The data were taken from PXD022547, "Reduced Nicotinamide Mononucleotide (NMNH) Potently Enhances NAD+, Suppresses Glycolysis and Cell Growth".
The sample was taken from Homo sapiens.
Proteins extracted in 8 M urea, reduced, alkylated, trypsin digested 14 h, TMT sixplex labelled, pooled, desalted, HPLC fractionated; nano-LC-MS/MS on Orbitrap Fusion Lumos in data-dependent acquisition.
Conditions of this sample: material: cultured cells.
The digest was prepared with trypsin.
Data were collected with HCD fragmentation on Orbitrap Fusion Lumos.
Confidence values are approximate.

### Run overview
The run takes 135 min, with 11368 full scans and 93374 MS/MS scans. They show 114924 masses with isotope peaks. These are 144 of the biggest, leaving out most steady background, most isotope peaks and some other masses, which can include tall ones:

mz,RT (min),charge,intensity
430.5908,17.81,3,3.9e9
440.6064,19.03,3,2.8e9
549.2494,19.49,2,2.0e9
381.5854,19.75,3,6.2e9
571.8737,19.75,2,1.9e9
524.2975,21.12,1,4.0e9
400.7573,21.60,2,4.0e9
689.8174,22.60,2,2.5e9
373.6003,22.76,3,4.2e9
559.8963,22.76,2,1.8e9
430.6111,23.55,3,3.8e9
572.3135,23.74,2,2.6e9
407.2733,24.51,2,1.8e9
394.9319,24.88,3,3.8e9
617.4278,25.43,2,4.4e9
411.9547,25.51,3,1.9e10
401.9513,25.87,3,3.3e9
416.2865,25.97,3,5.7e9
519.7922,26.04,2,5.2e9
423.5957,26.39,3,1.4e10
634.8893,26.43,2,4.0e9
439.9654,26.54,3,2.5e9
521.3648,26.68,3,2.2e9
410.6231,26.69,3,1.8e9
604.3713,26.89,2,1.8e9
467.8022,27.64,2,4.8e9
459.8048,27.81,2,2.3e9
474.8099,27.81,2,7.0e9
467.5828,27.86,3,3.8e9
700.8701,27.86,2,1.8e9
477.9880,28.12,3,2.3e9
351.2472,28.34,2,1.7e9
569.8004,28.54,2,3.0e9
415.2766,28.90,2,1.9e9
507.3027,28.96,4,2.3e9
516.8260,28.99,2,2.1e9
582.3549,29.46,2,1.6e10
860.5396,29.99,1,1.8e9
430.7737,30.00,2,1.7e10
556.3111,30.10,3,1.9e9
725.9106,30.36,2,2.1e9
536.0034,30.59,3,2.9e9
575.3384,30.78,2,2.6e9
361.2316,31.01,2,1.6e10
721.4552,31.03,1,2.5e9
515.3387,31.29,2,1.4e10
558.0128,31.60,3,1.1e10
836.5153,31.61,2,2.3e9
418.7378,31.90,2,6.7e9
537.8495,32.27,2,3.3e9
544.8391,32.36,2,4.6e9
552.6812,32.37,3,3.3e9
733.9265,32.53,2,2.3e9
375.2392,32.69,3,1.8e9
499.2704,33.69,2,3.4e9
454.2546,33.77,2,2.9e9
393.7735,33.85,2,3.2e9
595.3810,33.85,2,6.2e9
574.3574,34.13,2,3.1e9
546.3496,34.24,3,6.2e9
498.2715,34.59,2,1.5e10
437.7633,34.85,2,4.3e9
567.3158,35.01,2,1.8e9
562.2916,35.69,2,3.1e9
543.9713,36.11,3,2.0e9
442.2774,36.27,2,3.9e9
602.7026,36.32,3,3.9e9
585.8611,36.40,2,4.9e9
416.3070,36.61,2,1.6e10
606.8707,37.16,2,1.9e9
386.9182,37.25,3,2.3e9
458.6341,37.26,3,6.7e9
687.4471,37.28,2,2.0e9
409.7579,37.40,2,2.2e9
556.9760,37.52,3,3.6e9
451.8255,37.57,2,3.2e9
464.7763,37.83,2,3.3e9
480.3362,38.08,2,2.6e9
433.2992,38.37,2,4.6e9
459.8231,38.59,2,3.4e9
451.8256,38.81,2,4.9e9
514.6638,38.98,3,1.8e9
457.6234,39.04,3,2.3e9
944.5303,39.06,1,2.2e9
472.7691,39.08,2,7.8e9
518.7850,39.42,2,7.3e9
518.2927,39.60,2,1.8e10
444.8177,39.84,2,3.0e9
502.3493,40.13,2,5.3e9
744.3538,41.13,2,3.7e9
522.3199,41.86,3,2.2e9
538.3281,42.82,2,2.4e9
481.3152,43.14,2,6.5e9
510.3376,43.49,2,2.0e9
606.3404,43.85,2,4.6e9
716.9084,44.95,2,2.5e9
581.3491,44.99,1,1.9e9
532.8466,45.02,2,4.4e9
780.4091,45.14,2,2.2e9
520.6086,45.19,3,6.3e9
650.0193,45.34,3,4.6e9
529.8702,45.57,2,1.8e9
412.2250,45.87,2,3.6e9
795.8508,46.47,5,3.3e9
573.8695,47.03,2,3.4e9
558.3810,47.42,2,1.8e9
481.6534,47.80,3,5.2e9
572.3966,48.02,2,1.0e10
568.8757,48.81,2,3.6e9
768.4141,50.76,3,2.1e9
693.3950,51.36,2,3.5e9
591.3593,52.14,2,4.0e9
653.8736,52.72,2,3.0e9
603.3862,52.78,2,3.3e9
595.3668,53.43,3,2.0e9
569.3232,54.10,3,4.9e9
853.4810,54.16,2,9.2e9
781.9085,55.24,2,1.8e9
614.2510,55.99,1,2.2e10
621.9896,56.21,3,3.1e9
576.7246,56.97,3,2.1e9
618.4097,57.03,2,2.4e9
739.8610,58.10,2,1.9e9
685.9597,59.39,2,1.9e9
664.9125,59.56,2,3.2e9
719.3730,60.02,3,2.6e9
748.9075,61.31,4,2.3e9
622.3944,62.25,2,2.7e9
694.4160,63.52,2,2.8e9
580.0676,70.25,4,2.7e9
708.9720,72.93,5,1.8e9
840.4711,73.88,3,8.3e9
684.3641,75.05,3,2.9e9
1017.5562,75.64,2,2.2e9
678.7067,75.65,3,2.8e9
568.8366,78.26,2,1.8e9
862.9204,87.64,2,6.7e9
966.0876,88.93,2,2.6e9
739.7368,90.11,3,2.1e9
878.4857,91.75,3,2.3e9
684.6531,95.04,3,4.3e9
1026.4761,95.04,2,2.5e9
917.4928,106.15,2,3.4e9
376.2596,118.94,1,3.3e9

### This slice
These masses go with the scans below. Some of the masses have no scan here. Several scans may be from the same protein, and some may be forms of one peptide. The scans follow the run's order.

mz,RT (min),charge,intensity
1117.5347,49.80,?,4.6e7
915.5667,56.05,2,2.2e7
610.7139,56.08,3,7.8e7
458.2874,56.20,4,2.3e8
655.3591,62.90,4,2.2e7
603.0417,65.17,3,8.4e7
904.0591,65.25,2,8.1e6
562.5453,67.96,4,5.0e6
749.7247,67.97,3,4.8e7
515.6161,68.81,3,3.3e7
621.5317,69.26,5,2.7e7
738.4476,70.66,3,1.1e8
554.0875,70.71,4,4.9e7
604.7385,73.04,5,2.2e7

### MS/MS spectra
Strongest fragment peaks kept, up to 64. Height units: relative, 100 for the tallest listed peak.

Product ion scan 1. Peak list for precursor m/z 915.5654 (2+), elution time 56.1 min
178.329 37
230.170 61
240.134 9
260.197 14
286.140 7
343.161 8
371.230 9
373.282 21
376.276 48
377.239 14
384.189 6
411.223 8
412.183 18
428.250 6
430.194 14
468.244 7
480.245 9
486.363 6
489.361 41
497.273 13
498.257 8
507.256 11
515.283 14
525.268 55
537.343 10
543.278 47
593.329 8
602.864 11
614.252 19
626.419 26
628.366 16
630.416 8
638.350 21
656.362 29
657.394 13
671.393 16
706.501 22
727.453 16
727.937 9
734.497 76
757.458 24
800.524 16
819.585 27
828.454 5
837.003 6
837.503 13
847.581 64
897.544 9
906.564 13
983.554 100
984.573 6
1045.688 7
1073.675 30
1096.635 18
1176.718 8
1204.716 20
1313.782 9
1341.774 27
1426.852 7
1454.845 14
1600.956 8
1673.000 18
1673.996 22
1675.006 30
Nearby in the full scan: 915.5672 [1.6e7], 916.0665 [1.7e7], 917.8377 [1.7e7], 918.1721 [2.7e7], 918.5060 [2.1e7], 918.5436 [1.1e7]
Peak labels: {"376.276": "y1 +K[TMT6plex]", "489.361": "y2 +L", "626.419": "y3 +H", "757.458": "y4 +M", "983.554": "y6 +PE", "1096.635": "y7 +I", "727.453": "y8²⁺ +K[TMT6plex]", "377.239": "b1 +[TMT6plex]-F", "734.497": "b2 +K[TMT6plex]", "847.581": "b3 +I", "1073.675": "b5 +PE", "537.343": "b5²⁺", "1204.716": "b6 +M", "602.864": "b6²⁺", "1341.774": "b7 +H", "671.393": "b7²⁺", "727.937": "b8²⁺ +L", "706.501": "a2", "819.585": "a3", "1045.688": "a5", "1176.718": "a6", "1313.782": "a7", "906.564": "precursor-H2O²⁺", "230.170": "tag ion"}
Putative peptide: [TMT6plex]-FK[TMT6plex]IPEMHLK[TMT6plex]
P(correct): 99%

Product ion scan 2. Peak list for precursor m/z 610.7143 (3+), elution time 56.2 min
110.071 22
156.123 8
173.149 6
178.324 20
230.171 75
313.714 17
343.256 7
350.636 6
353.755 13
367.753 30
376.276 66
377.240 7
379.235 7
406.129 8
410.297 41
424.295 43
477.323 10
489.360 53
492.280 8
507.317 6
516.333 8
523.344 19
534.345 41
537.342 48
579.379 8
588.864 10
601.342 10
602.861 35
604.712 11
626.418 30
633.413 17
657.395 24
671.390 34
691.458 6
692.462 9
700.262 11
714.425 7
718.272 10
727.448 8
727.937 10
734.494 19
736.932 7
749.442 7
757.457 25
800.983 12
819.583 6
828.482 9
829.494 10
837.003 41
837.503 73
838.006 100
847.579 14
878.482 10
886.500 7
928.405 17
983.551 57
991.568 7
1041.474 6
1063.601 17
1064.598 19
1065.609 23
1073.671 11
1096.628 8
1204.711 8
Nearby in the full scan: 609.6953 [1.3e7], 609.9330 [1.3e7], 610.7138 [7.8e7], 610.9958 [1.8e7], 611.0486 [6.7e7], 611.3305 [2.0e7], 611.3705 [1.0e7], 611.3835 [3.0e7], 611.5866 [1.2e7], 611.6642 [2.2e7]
The same neutral mass as scan 1, in a different charge state and at about the same time. Recurring here: that scan's b8²⁺, y1, y2, y3, y4, y6, y7 and y8²⁺.
Peak labels: {"376.276": "y1 +K[TMT6plex]", "489.360": "y2 +L", "626.418": "y3 +H", "313.714": "y3²⁺", "757.457": "y4 +M", "379.235": "y4²⁺", "886.500": "y5 +E", "983.551": "y6 +P", "492.280": "y6²⁺", "1096.628": "y7 +I", "727.448": "y8²⁺ +K[TMT6plex]", "377.240": "b1 +[TMT6plex]-F", "734.494": "b2 +K[TMT6plex]", "367.753": "b2²⁺", "847.579": "b3 +I", "424.295": "b3²⁺", "1073.671": "b5 +PE", "537.342": "b5²⁺", "1204.711": "b6 +M", "602.861": "b6²⁺", "671.390": "b7²⁺ +H", "727.937": "b8²⁺ +L", "819.583": "a3", "604.712": "precursor-H2O³⁺", "110.071": "Imm-H", "230.171": "tag ion"}
Putative peptide: [TMT6plex]-FK[TMT6plex]IPEMHLK[TMT6plex]
P(correct): 99%

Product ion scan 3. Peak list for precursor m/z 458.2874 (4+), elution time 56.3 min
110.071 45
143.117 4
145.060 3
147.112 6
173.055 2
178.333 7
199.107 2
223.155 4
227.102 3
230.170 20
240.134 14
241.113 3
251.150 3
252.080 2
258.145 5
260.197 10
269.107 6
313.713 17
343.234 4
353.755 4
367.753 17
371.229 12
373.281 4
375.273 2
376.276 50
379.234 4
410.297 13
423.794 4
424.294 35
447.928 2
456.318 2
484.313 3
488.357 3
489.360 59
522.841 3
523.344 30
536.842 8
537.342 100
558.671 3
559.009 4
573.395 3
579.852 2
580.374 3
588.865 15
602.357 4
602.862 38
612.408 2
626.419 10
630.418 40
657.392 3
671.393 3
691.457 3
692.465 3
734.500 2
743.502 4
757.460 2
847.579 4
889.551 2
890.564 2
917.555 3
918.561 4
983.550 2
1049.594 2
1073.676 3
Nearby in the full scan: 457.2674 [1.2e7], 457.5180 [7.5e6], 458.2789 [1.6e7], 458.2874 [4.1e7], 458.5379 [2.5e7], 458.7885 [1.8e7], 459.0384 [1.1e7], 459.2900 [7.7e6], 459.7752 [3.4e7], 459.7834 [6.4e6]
Same neutral mass as scan 2, at another charge and at about the same time. The peaks in common include that scan's b7²⁺, y1, y2, y3, y3²⁺, y4, y4²⁺ and y6.
Peak labels: {"376.276": "y1 +K[TMT6plex]", "489.360": "y2 +L", "626.419": "y3 +H", "313.713": "y3²⁺", "757.460": "y4 +M", "379.234": "y4²⁺", "983.550": "y6 +PE", "734.500": "b2 +[TMT6plex]-FK[TMT6plex]", "367.753": "b2²⁺", "847.579": "b3 +I", "424.294": "b3²⁺", "1073.676": "b5 +PE", "537.342": "b5²⁺", "602.862": "b6²⁺ +M", "671.393": "b7²⁺ +H", "447.928": "b7³⁺", "199.107": "internal PE-CO", "223.155": "internal HL-CO", "227.102": "internal PE", "241.113": "internal MH-CO", "251.150": "internal HL", "269.107": "internal MH", "110.071": "Imm-H", "230.170": "tag ion"}
Putative peptide: [TMT6plex]-FK[TMT6plex]IPEMHLK[TMT6plex]
P(correct): 99%

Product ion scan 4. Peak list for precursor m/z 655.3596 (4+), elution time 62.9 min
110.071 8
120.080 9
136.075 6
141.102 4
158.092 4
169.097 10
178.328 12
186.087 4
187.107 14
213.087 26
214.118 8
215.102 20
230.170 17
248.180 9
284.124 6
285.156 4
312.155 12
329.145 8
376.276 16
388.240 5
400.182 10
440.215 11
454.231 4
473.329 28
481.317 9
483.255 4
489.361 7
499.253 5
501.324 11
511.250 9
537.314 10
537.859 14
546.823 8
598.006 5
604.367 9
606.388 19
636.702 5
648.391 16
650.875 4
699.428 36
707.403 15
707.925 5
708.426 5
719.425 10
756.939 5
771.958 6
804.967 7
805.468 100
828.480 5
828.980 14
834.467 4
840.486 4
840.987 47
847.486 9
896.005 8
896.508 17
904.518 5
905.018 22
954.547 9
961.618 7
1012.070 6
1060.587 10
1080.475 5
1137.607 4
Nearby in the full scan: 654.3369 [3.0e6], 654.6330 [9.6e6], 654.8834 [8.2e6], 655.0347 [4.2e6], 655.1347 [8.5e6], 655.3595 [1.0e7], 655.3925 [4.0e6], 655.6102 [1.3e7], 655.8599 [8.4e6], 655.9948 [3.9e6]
Peak labels: {"376.276": "y1 +K[TMT6plex]", "473.329": "y2 +P", "604.367": "y3 +M", "961.618": "y4 +K[TMT6plex]", "481.317": "y4²⁺", "537.859": "y5²⁺ +L", "606.388": "y6²⁺ +H", "699.428": "y7²⁺ +W", "756.939": "y8²⁺ +D", "805.468": "y9²⁺ +P", "537.314": "y9³⁺", "840.987": "y10²⁺ +A", "905.018": "y11²⁺ +Q", "954.547": "y12²⁺ +V", "636.702": "y12³⁺", "1012.070": "y13²⁺ +D", "1060.587": "y14²⁺ +P", "707.403": "y14³⁺", "215.102": "b2 +VD", "499.253": "b5 +VNA", "896.005": "y11-H2O²⁺", "896.508": "y11-NH3²⁺", "187.107": "a2", "141.102": "internal AP-CO", "158.092": "internal NA-CO", "169.097": "internal AP", "186.087": "internal NA", "213.087": "internal PD", "214.118": "internal VN", "284.124": "internal APD", "285.156": "internal VNA", "312.155": "internal PDV", "329.145": "internal DVN", "400.182": "internal DVNA", "440.215": "internal PDVQ", "511.250": "internal PDVQA", "110.071": "Imm-H", "230.170": "tag ion"}
Putative peptide: VDVNAPDVQAPDWHLK[TMT6plex]MPK[TMT6plex]
P(correct): 99%

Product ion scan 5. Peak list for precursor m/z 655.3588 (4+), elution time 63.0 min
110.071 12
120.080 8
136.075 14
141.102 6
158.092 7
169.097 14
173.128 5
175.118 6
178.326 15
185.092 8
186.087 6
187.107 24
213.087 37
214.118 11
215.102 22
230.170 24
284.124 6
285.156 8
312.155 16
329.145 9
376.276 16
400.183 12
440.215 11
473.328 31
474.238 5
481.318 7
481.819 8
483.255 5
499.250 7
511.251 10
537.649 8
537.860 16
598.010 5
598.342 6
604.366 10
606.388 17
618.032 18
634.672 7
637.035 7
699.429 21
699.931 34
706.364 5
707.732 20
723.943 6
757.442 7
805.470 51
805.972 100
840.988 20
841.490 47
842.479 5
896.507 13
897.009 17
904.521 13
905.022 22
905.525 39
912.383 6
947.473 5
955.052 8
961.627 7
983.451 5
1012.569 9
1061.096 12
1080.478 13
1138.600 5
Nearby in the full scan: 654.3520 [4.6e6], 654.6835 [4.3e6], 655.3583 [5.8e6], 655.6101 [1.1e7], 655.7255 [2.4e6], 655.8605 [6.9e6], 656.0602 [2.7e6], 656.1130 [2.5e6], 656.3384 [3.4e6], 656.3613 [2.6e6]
Same precursor as scan 4 and at about the same time. Recurring here: scan 4's y4, y4²⁺, y5²⁺, y6²⁺, y7²⁺, y9²⁺, y10²⁺ and y11²⁺.
Peak labels: {"376.276": "y1 +K[TMT6plex]", "473.328": "y2 +P", "604.366": "y3 +M", "961.627": "y4 +K[TMT6plex]", "481.318": "y4²⁺", "537.860": "y5²⁺ +L", "606.388": "y6²⁺ +H", "699.429": "y7²⁺ +W", "805.470": "y9²⁺ +PD", "840.988": "y10²⁺ +A", "905.022": "y11²⁺ +Q", "215.102": "b2 +VD", "499.250": "b5 +VNA", "896.507": "y11-NH3²⁺", "187.107": "a2", "284.124": "internal APD", "285.156": "internal VNA", "312.155": "internal PDV", "329.145": "internal DVN", "400.183": "internal DVNA", "440.215": "internal PDVQ", "511.251": "internal PDVQA", "110.071": "Imm-H", "230.170": "tag ion", "481.819": "y4²⁺ 13C", "699.931": "y7²⁺ 13C", "897.009": "y11-NH3²⁺ 13C", "905.525": "y11²⁺ 13C"}
Putative peptide: VDVNAPDVQAPDWHLK[TMT6plex]MPK[TMT6plex]
P(correct): 99%

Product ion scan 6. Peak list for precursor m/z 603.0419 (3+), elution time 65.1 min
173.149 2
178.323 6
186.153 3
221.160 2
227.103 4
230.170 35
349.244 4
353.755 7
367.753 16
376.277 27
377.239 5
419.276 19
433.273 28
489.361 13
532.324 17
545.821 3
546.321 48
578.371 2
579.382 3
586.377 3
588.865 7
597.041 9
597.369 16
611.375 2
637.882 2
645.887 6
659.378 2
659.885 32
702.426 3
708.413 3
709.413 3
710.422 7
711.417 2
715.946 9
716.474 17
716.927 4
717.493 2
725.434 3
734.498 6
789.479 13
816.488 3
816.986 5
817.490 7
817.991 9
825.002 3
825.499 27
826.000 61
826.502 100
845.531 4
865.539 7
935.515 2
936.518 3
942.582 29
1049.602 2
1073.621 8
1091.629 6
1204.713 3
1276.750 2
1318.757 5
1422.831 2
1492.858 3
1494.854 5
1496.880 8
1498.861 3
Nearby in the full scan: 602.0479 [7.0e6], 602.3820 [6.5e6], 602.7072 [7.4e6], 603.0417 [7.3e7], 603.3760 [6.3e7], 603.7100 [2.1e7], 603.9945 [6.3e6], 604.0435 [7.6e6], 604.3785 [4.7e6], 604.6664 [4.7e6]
Peak labels: {"376.277": "y1 +K[TMT6plex]", "489.361": "y2 +I", "845.531": "y5 +EIN", "942.582": "y6 +P", "1073.621": "y7 +M", "715.946": "y8²⁺ +K[TMT6plex]", "377.239": "b1 +[TMT6plex]-F", "734.498": "b2 +K[TMT6plex]", "367.753": "b2²⁺", "865.539": "b3 +M", "433.273": "b3²⁺", "1091.629": "b5 +PE", "546.321": "b5²⁺", "1204.713": "b6 +I", "1318.757": "b7 +N", "659.885": "b7²⁺", "586.377": "y3-NH3", "349.244": "a1", "597.041": "precursor-H2O³⁺", "597.369": "precursor-NH3³⁺", "227.103": "internal PE", "230.170": "tag ion"}
Putative peptide: [TMT6plex]-FK[TMT6plex]MPEINIK[TMT6plex]
P(correct): 99%

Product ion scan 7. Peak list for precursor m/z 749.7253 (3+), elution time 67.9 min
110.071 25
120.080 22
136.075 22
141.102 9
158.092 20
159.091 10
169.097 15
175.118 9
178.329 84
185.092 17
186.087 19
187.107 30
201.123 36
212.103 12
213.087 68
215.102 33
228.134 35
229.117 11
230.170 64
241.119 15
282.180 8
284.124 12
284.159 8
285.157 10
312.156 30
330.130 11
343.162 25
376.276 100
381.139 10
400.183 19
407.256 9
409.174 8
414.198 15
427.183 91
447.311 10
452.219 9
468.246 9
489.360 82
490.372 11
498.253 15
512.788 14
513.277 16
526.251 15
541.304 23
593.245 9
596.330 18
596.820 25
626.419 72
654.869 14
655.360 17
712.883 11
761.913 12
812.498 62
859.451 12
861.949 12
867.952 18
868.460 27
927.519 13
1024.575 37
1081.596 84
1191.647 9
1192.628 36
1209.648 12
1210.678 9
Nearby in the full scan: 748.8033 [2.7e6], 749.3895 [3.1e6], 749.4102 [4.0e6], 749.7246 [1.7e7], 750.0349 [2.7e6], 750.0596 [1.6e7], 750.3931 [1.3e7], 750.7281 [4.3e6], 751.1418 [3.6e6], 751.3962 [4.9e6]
Peak labels: {"376.276": "y1 +K[TMT6plex]", "489.360": "y2 +L", "626.419": "y3 +H", "812.498": "y4 +W", "927.519": "y5 +D", "1024.575": "y6 +P", "512.788": "y6²⁺", "1081.596": "y7 +G", "541.304": "y7²⁺", "1209.648": "y8 +Q", "654.869": "y9²⁺ +V", "761.913": "y11²⁺ +VD", "867.952": "y13²⁺ +PD", "215.102": "b2 +VD", "1191.647": "y8-H2O", "1192.628": "y8-NH3", "596.330": "y8-H2O²⁺", "596.820": "y8-NH3²⁺", "187.107": "a2", "141.102": "internal AP-CO", "158.092": "internal NA-CO", "169.097": "internal AP", "185.092": "internal PD-CO", "186.087": "internal NA", "201.123": "internal DI-CO", "213.087": "internal PD", "228.134": "internal IN", "229.117": "internal DI", "284.124": "internal APD", "285.157": "internal VQG", "312.156": "internal PDV", "330.130": "internal DVD", "343.162": "internal DIN", "400.183": "internal DVQG", "414.198": "internal DINA", "427.183": "internal PDVD", "526.251": "internal PDVDV", "110.071": "Imm-H", "159.091": "Imm-W", "230.170": "tag ion", "868.460": "y13²⁺ 13C"}
Putative peptide: VDINAPDVDVQGPDWHLK[TMT6plex]
P(correct): 99%

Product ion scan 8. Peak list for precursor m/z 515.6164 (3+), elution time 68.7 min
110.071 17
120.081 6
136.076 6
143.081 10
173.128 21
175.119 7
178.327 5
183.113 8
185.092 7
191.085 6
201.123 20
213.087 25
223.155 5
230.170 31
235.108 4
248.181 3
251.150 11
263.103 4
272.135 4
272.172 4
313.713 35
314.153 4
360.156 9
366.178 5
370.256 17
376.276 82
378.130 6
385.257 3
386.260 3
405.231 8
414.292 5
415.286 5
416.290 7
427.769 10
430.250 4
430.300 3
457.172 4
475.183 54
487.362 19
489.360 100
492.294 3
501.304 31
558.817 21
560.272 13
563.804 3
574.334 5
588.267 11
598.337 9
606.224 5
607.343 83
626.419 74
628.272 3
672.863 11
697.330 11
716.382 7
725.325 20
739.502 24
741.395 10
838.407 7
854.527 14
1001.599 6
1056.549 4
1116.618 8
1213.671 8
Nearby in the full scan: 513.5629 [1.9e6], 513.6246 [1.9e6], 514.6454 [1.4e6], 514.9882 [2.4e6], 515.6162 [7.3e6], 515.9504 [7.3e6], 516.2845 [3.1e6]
Peak labels: {"376.276": "y1 +K[TMT6plex]", "489.360": "y2 +L", "626.419": "y3 +H", "313.713": "y3²⁺", "739.502": "y4 +L", "370.256": "y4²⁺", "854.527": "y5 +D", "427.769": "y5²⁺", "1001.599": "y6 +F", "501.304": "y6²⁺", "1116.618": "y7 +D", "558.817": "y7²⁺", "1213.671": "y8 +P", "607.343": "y8²⁺", "405.231": "y8³⁺", "672.863": "y9²⁺ +M", "716.382": "y10²⁺ +S", "201.123": "b2 +IS", "492.294": "y6-H2O²⁺", "598.337": "y8-H2O²⁺", "183.113": "b2-H2O", "314.153": "b3-H2O", "173.128": "a2", "185.092": "internal PD-CO", "213.087": "internal PD", "223.155": "internal LH-CO", "235.108": "internal DF-CO", "251.150": "internal LH", "263.103": "internal DF", "360.156": "internal PDF", "366.178": "internal DLH", "378.130": "internal DFD", "475.183": "internal PDFD", "588.267": "internal PDFDL", "725.325": "internal PDFDLH", "110.071": "Imm-H", "120.081": "Imm-F", "230.170": "tag ion"}
Putative peptide: ISMPDFDLHLK[TMT6plex]
P(correct): 99%

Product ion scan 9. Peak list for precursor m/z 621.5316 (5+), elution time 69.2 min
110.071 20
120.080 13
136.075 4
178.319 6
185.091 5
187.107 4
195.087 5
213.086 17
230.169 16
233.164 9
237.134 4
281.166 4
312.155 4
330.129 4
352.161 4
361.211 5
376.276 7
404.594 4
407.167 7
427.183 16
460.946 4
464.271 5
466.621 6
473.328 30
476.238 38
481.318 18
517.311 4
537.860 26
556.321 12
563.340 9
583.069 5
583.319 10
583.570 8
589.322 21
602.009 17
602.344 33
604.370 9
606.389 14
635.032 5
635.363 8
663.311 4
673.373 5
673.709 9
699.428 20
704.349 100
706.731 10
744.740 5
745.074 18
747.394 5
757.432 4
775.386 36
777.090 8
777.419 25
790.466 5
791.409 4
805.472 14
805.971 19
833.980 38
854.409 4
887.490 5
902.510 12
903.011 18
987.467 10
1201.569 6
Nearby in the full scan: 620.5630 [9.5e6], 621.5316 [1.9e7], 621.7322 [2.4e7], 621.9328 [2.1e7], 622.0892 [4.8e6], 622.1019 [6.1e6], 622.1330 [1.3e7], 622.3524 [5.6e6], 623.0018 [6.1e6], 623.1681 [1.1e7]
Peak labels: {"376.276": "y1 +K[TMT6plex]", "473.328": "y2 +P", "604.370": "y3 +M", "481.318": "y4²⁺ +K[TMT6plex]", "537.860": "y5²⁺ +L", "606.389": "y6²⁺ +H", "404.594": "y6³⁺", "699.428": "y7²⁺ +W", "466.621": "y7³⁺", "805.472": "y9²⁺ +PD", "833.980": "y10²⁺ +G", "556.321": "y10³⁺", "902.510": "y11²⁺ +H", "602.009": "y11³⁺", "635.032": "y12³⁺ +V", "673.373": "y13³⁺ +D", "744.740": "y15³⁺ +DV", "777.090": "y16³⁺ +P", "361.211": "b1 +[TMT6plex]-M", "476.238": "b2 +D", "589.322": "b3 +I", "704.349": "b4 +D", "775.386": "b5 +A", "987.467": "b7 +PD", "1201.569": "b9 +VD", "747.394": "a5", "185.091": "internal PD-CO", "195.087": "internal HG", "213.086": "internal PD", "237.134": "internal VH", "312.155": "internal PDV", "330.129": "internal DVD", "352.161": "internal DVH", "407.167": "internal HGPD", "427.183": "internal PDVD", "663.311": "internal PDVDVH", "110.071": "Imm-H", "230.169": "tag ion", "602.344": "y11³⁺ 13C", "635.363": "y12³⁺ 13C", "673.709": "y13³⁺ 13C", "805.971": "y9²⁺ 13C", "903.011": "y11²⁺ 13C"}
Putative peptide: [TMT6plex]-MDIDAPDVDVHGPDWHLK[TMT6plex]MPK[TMT6plex]
P(correct): 99%

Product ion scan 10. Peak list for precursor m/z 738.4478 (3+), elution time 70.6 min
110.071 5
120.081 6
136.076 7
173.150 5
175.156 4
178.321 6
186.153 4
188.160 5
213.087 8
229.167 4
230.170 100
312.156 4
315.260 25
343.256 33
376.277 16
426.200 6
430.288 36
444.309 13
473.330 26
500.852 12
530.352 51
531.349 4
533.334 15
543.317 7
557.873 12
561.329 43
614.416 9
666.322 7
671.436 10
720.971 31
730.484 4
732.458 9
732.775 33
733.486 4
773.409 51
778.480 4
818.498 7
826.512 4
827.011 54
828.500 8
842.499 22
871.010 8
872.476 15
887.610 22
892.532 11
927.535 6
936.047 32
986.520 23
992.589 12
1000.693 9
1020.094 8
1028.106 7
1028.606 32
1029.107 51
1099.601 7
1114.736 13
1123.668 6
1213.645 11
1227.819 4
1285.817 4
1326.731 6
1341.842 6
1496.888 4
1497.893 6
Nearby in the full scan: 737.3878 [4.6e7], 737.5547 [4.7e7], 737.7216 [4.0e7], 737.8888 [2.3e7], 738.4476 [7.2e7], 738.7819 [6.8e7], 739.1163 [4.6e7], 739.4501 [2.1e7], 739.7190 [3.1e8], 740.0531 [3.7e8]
Peak labels: {"376.277": "y1 +K[TMT6plex]", "473.330": "y2 +P", "530.352": "y3 +G", "887.610": "y4 +K[TMT6plex]", "444.309": "y4²⁺", "1000.693": "y5 +L", "500.852": "y5²⁺", "1114.736": "y6 +N", "557.873": "y6²⁺", "1227.819": "y7 +L", "614.416": "y7²⁺", "671.436": "y8²⁺ +N", "720.971": "y9²⁺ +V", "778.480": "y10²⁺ +D", "827.011": "y11²⁺ +P", "892.532": "y12²⁺ +M", "936.047": "y13²⁺ +S", "343.256": "b1 +[TMT6plex]-I", "430.288": "b2 +S", "561.329": "b3 +M", "773.409": "b5 +PD", "872.476": "b6 +V", "986.520": "b7 +N", "1099.601": "b8 +L", "1213.645": "b9 +N", "1326.731": "b10 +L", "842.499": "b11²⁺ +K[TMT6plex]", "871.010": "b12²⁺ +G", "818.498": "y11-NH3²⁺", "927.535": "y13-NH3²⁺", "543.317": "b3-H2O", "315.260": "a1", "533.334": "a3", "732.775": "precursor-NH3³⁺", "213.087": "internal PD", "312.156": "internal PDV", "426.200": "internal PDVN", "230.170": "tag ion"}
Putative peptide: [TMT6plex]-ISMPDVNLNLK[TMT6plex]GPK[TMT6plex]
P(correct): 99%

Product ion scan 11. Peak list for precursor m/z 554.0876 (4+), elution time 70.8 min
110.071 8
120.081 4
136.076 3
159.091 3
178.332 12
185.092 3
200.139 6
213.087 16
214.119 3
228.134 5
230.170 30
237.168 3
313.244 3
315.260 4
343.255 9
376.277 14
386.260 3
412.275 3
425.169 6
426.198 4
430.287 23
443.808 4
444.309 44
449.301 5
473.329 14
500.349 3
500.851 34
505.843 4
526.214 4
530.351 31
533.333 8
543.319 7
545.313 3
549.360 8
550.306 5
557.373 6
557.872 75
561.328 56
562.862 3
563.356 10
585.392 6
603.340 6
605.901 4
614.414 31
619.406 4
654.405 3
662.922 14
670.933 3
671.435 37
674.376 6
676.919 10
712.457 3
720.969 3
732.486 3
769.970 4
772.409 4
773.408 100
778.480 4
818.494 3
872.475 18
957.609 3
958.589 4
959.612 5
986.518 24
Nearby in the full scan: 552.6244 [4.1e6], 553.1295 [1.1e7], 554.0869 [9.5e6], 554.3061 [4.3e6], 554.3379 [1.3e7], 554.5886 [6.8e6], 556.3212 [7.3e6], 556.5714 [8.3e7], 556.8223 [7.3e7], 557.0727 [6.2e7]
Same neutral mass as scan 10, in a different charge state and at about the same time. Shared peaks include that scan's y3, y4²⁺, y5²⁺, y6²⁺, y7²⁺, y8²⁺, y9²⁺ and y10²⁺.
Peak labels: {"376.277": "y1 +K[TMT6plex]", "473.329": "y2 +P", "237.168": "y2²⁺", "530.351": "y3 +G", "444.309": "y4²⁺ +K[TMT6plex]", "500.851": "y5²⁺ +L", "557.872": "y6²⁺ +N", "614.414": "y7²⁺ +L", "671.435": "y8²⁺ +N", "720.969": "y9²⁺ +V", "778.480": "y10²⁺ +D", "343.255": "b1 +[TMT6plex]-I", "430.287": "b2 +S", "561.328": "b3 +M", "773.408": "b5 +PD", "872.475": "b6 +V", "986.518": "b7 +N", "549.360": "y6-NH3²⁺", "605.901": "y7-NH3²⁺", "662.922": "y8-NH3²⁺", "712.457": "y9-NH3²⁺", "769.970": "y10-NH3²⁺", "818.494": "y11-NH3²⁺", "412.275": "b2-H2O", "543.319": "b3-H2O", "315.260": "a1", "533.333": "a3", "185.092": "internal PD-CO", "200.139": "internal NL-CO", "213.087": "internal PD", "214.119": "internal VN", "228.134": "internal NL", "426.198": "internal PDVN", "585.392": "internal NLK[TMT6plex]", "230.170": "tag ion"}
Putative peptide: [TMT6plex]-ISMPDVNLNLK[TMT6plex]GPK[TMT6plex]
P(correct): 99%

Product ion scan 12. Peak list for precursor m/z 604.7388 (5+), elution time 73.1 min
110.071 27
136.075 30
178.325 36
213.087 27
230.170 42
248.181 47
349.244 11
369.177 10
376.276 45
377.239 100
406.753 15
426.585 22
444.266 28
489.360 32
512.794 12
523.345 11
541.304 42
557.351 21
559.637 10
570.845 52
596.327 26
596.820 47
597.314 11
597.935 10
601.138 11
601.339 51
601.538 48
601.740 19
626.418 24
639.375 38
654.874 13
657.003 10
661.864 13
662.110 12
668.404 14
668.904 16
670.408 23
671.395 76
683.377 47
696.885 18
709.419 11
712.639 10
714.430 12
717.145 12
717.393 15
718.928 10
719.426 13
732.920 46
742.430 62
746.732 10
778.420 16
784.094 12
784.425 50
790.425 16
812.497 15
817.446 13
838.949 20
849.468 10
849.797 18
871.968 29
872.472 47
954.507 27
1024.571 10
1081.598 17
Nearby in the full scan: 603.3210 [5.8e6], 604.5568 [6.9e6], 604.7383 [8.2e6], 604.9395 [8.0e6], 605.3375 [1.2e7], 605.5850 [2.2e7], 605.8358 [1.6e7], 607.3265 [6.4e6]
Peak labels: {"376.276": "y1 +K[TMT6plex]", "444.266": "b2 +[TMT6plex]-VD", "557.351": "b3 +I", "671.395": "b4 +N", "742.430": "b5 +A", "954.507": "b7 +PD", "601.138": "precursor-H2O⁵⁺", "601.339": "precursor-NH3⁵⁺", "369.177": "internal PDVG", "110.071": "Imm-H", "230.170": "tag ion", "601.538": "precursor-NH3⁵⁺ 13C", "601.740": "precursor-NH3⁵⁺ 13C2"}
Putative peptide: [TMT6plex]-VDINAPDVGVQGPDWHLK[TMT6plex]M[Oxidation]PK[TMT6plex]
P(correct): 90%

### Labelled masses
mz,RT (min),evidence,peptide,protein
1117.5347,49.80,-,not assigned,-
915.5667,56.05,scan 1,[TMT6plex]-FK[TMT6plex]IPEMHLK[TMT6plex],AHNAK
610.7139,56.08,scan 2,[TMT6plex]-FK[TMT6plex]IPEMHLK[TMT6plex],AHNAK
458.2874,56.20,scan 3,[TMT6plex]-FK[TMT6plex]IPEMHLK[TMT6plex],AHNAK
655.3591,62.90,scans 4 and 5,VDVNAPDVQAPDWHLK[TMT6plex]MPK[TMT6plex],AHNAK
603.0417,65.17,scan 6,[TMT6plex]-FK[TMT6plex]MPEINIK[TMT6plex],AHNAK
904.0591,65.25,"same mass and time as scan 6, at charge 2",[TMT6plex]-FK[TMT6plex]MPEINIK[TMT6plex],AHNAK
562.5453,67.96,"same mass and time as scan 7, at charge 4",VDINAPDVDVQGPDWHLK[TMT6plex],AHNAK
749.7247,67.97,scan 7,VDINAPDVDVQGPDWHLK[TMT6plex],AHNAK
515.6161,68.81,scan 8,ISMPDFDLHLK[TMT6plex],AHNAK
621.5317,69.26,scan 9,[TMT6plex]-MDIDAPDVDVHGPDWHLK[TMT6plex]MPK[TMT6plex],AHNAK
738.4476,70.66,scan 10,[TMT6plex]-ISMPDVNLNLK[TMT6plex]GPK[TMT6plex],AHNAK
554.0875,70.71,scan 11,[TMT6plex]-ISMPDVNLNLK[TMT6plex]GPK[TMT6plex],AHNAK
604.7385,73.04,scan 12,[TMT6plex]-VDINAPDVGVQGPDWHLK[TMT6plex]M[Oxidation]PK[TMT6plex],AHNAK

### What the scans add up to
- Scans 1, 2, 3, 4, 5, 6, 7, 8, 9, 10, 11 and 12: 8 peptides of Neuroblast differentiation-associated protein AHNAK (AHNAK, Q09666). These scans cover residues 2030-2050, 2184-2197, 2494-2512, 2579-2589, 2620-2640, 3132-3149, 3733-3741 and 4837-4845 of its 5890 residues.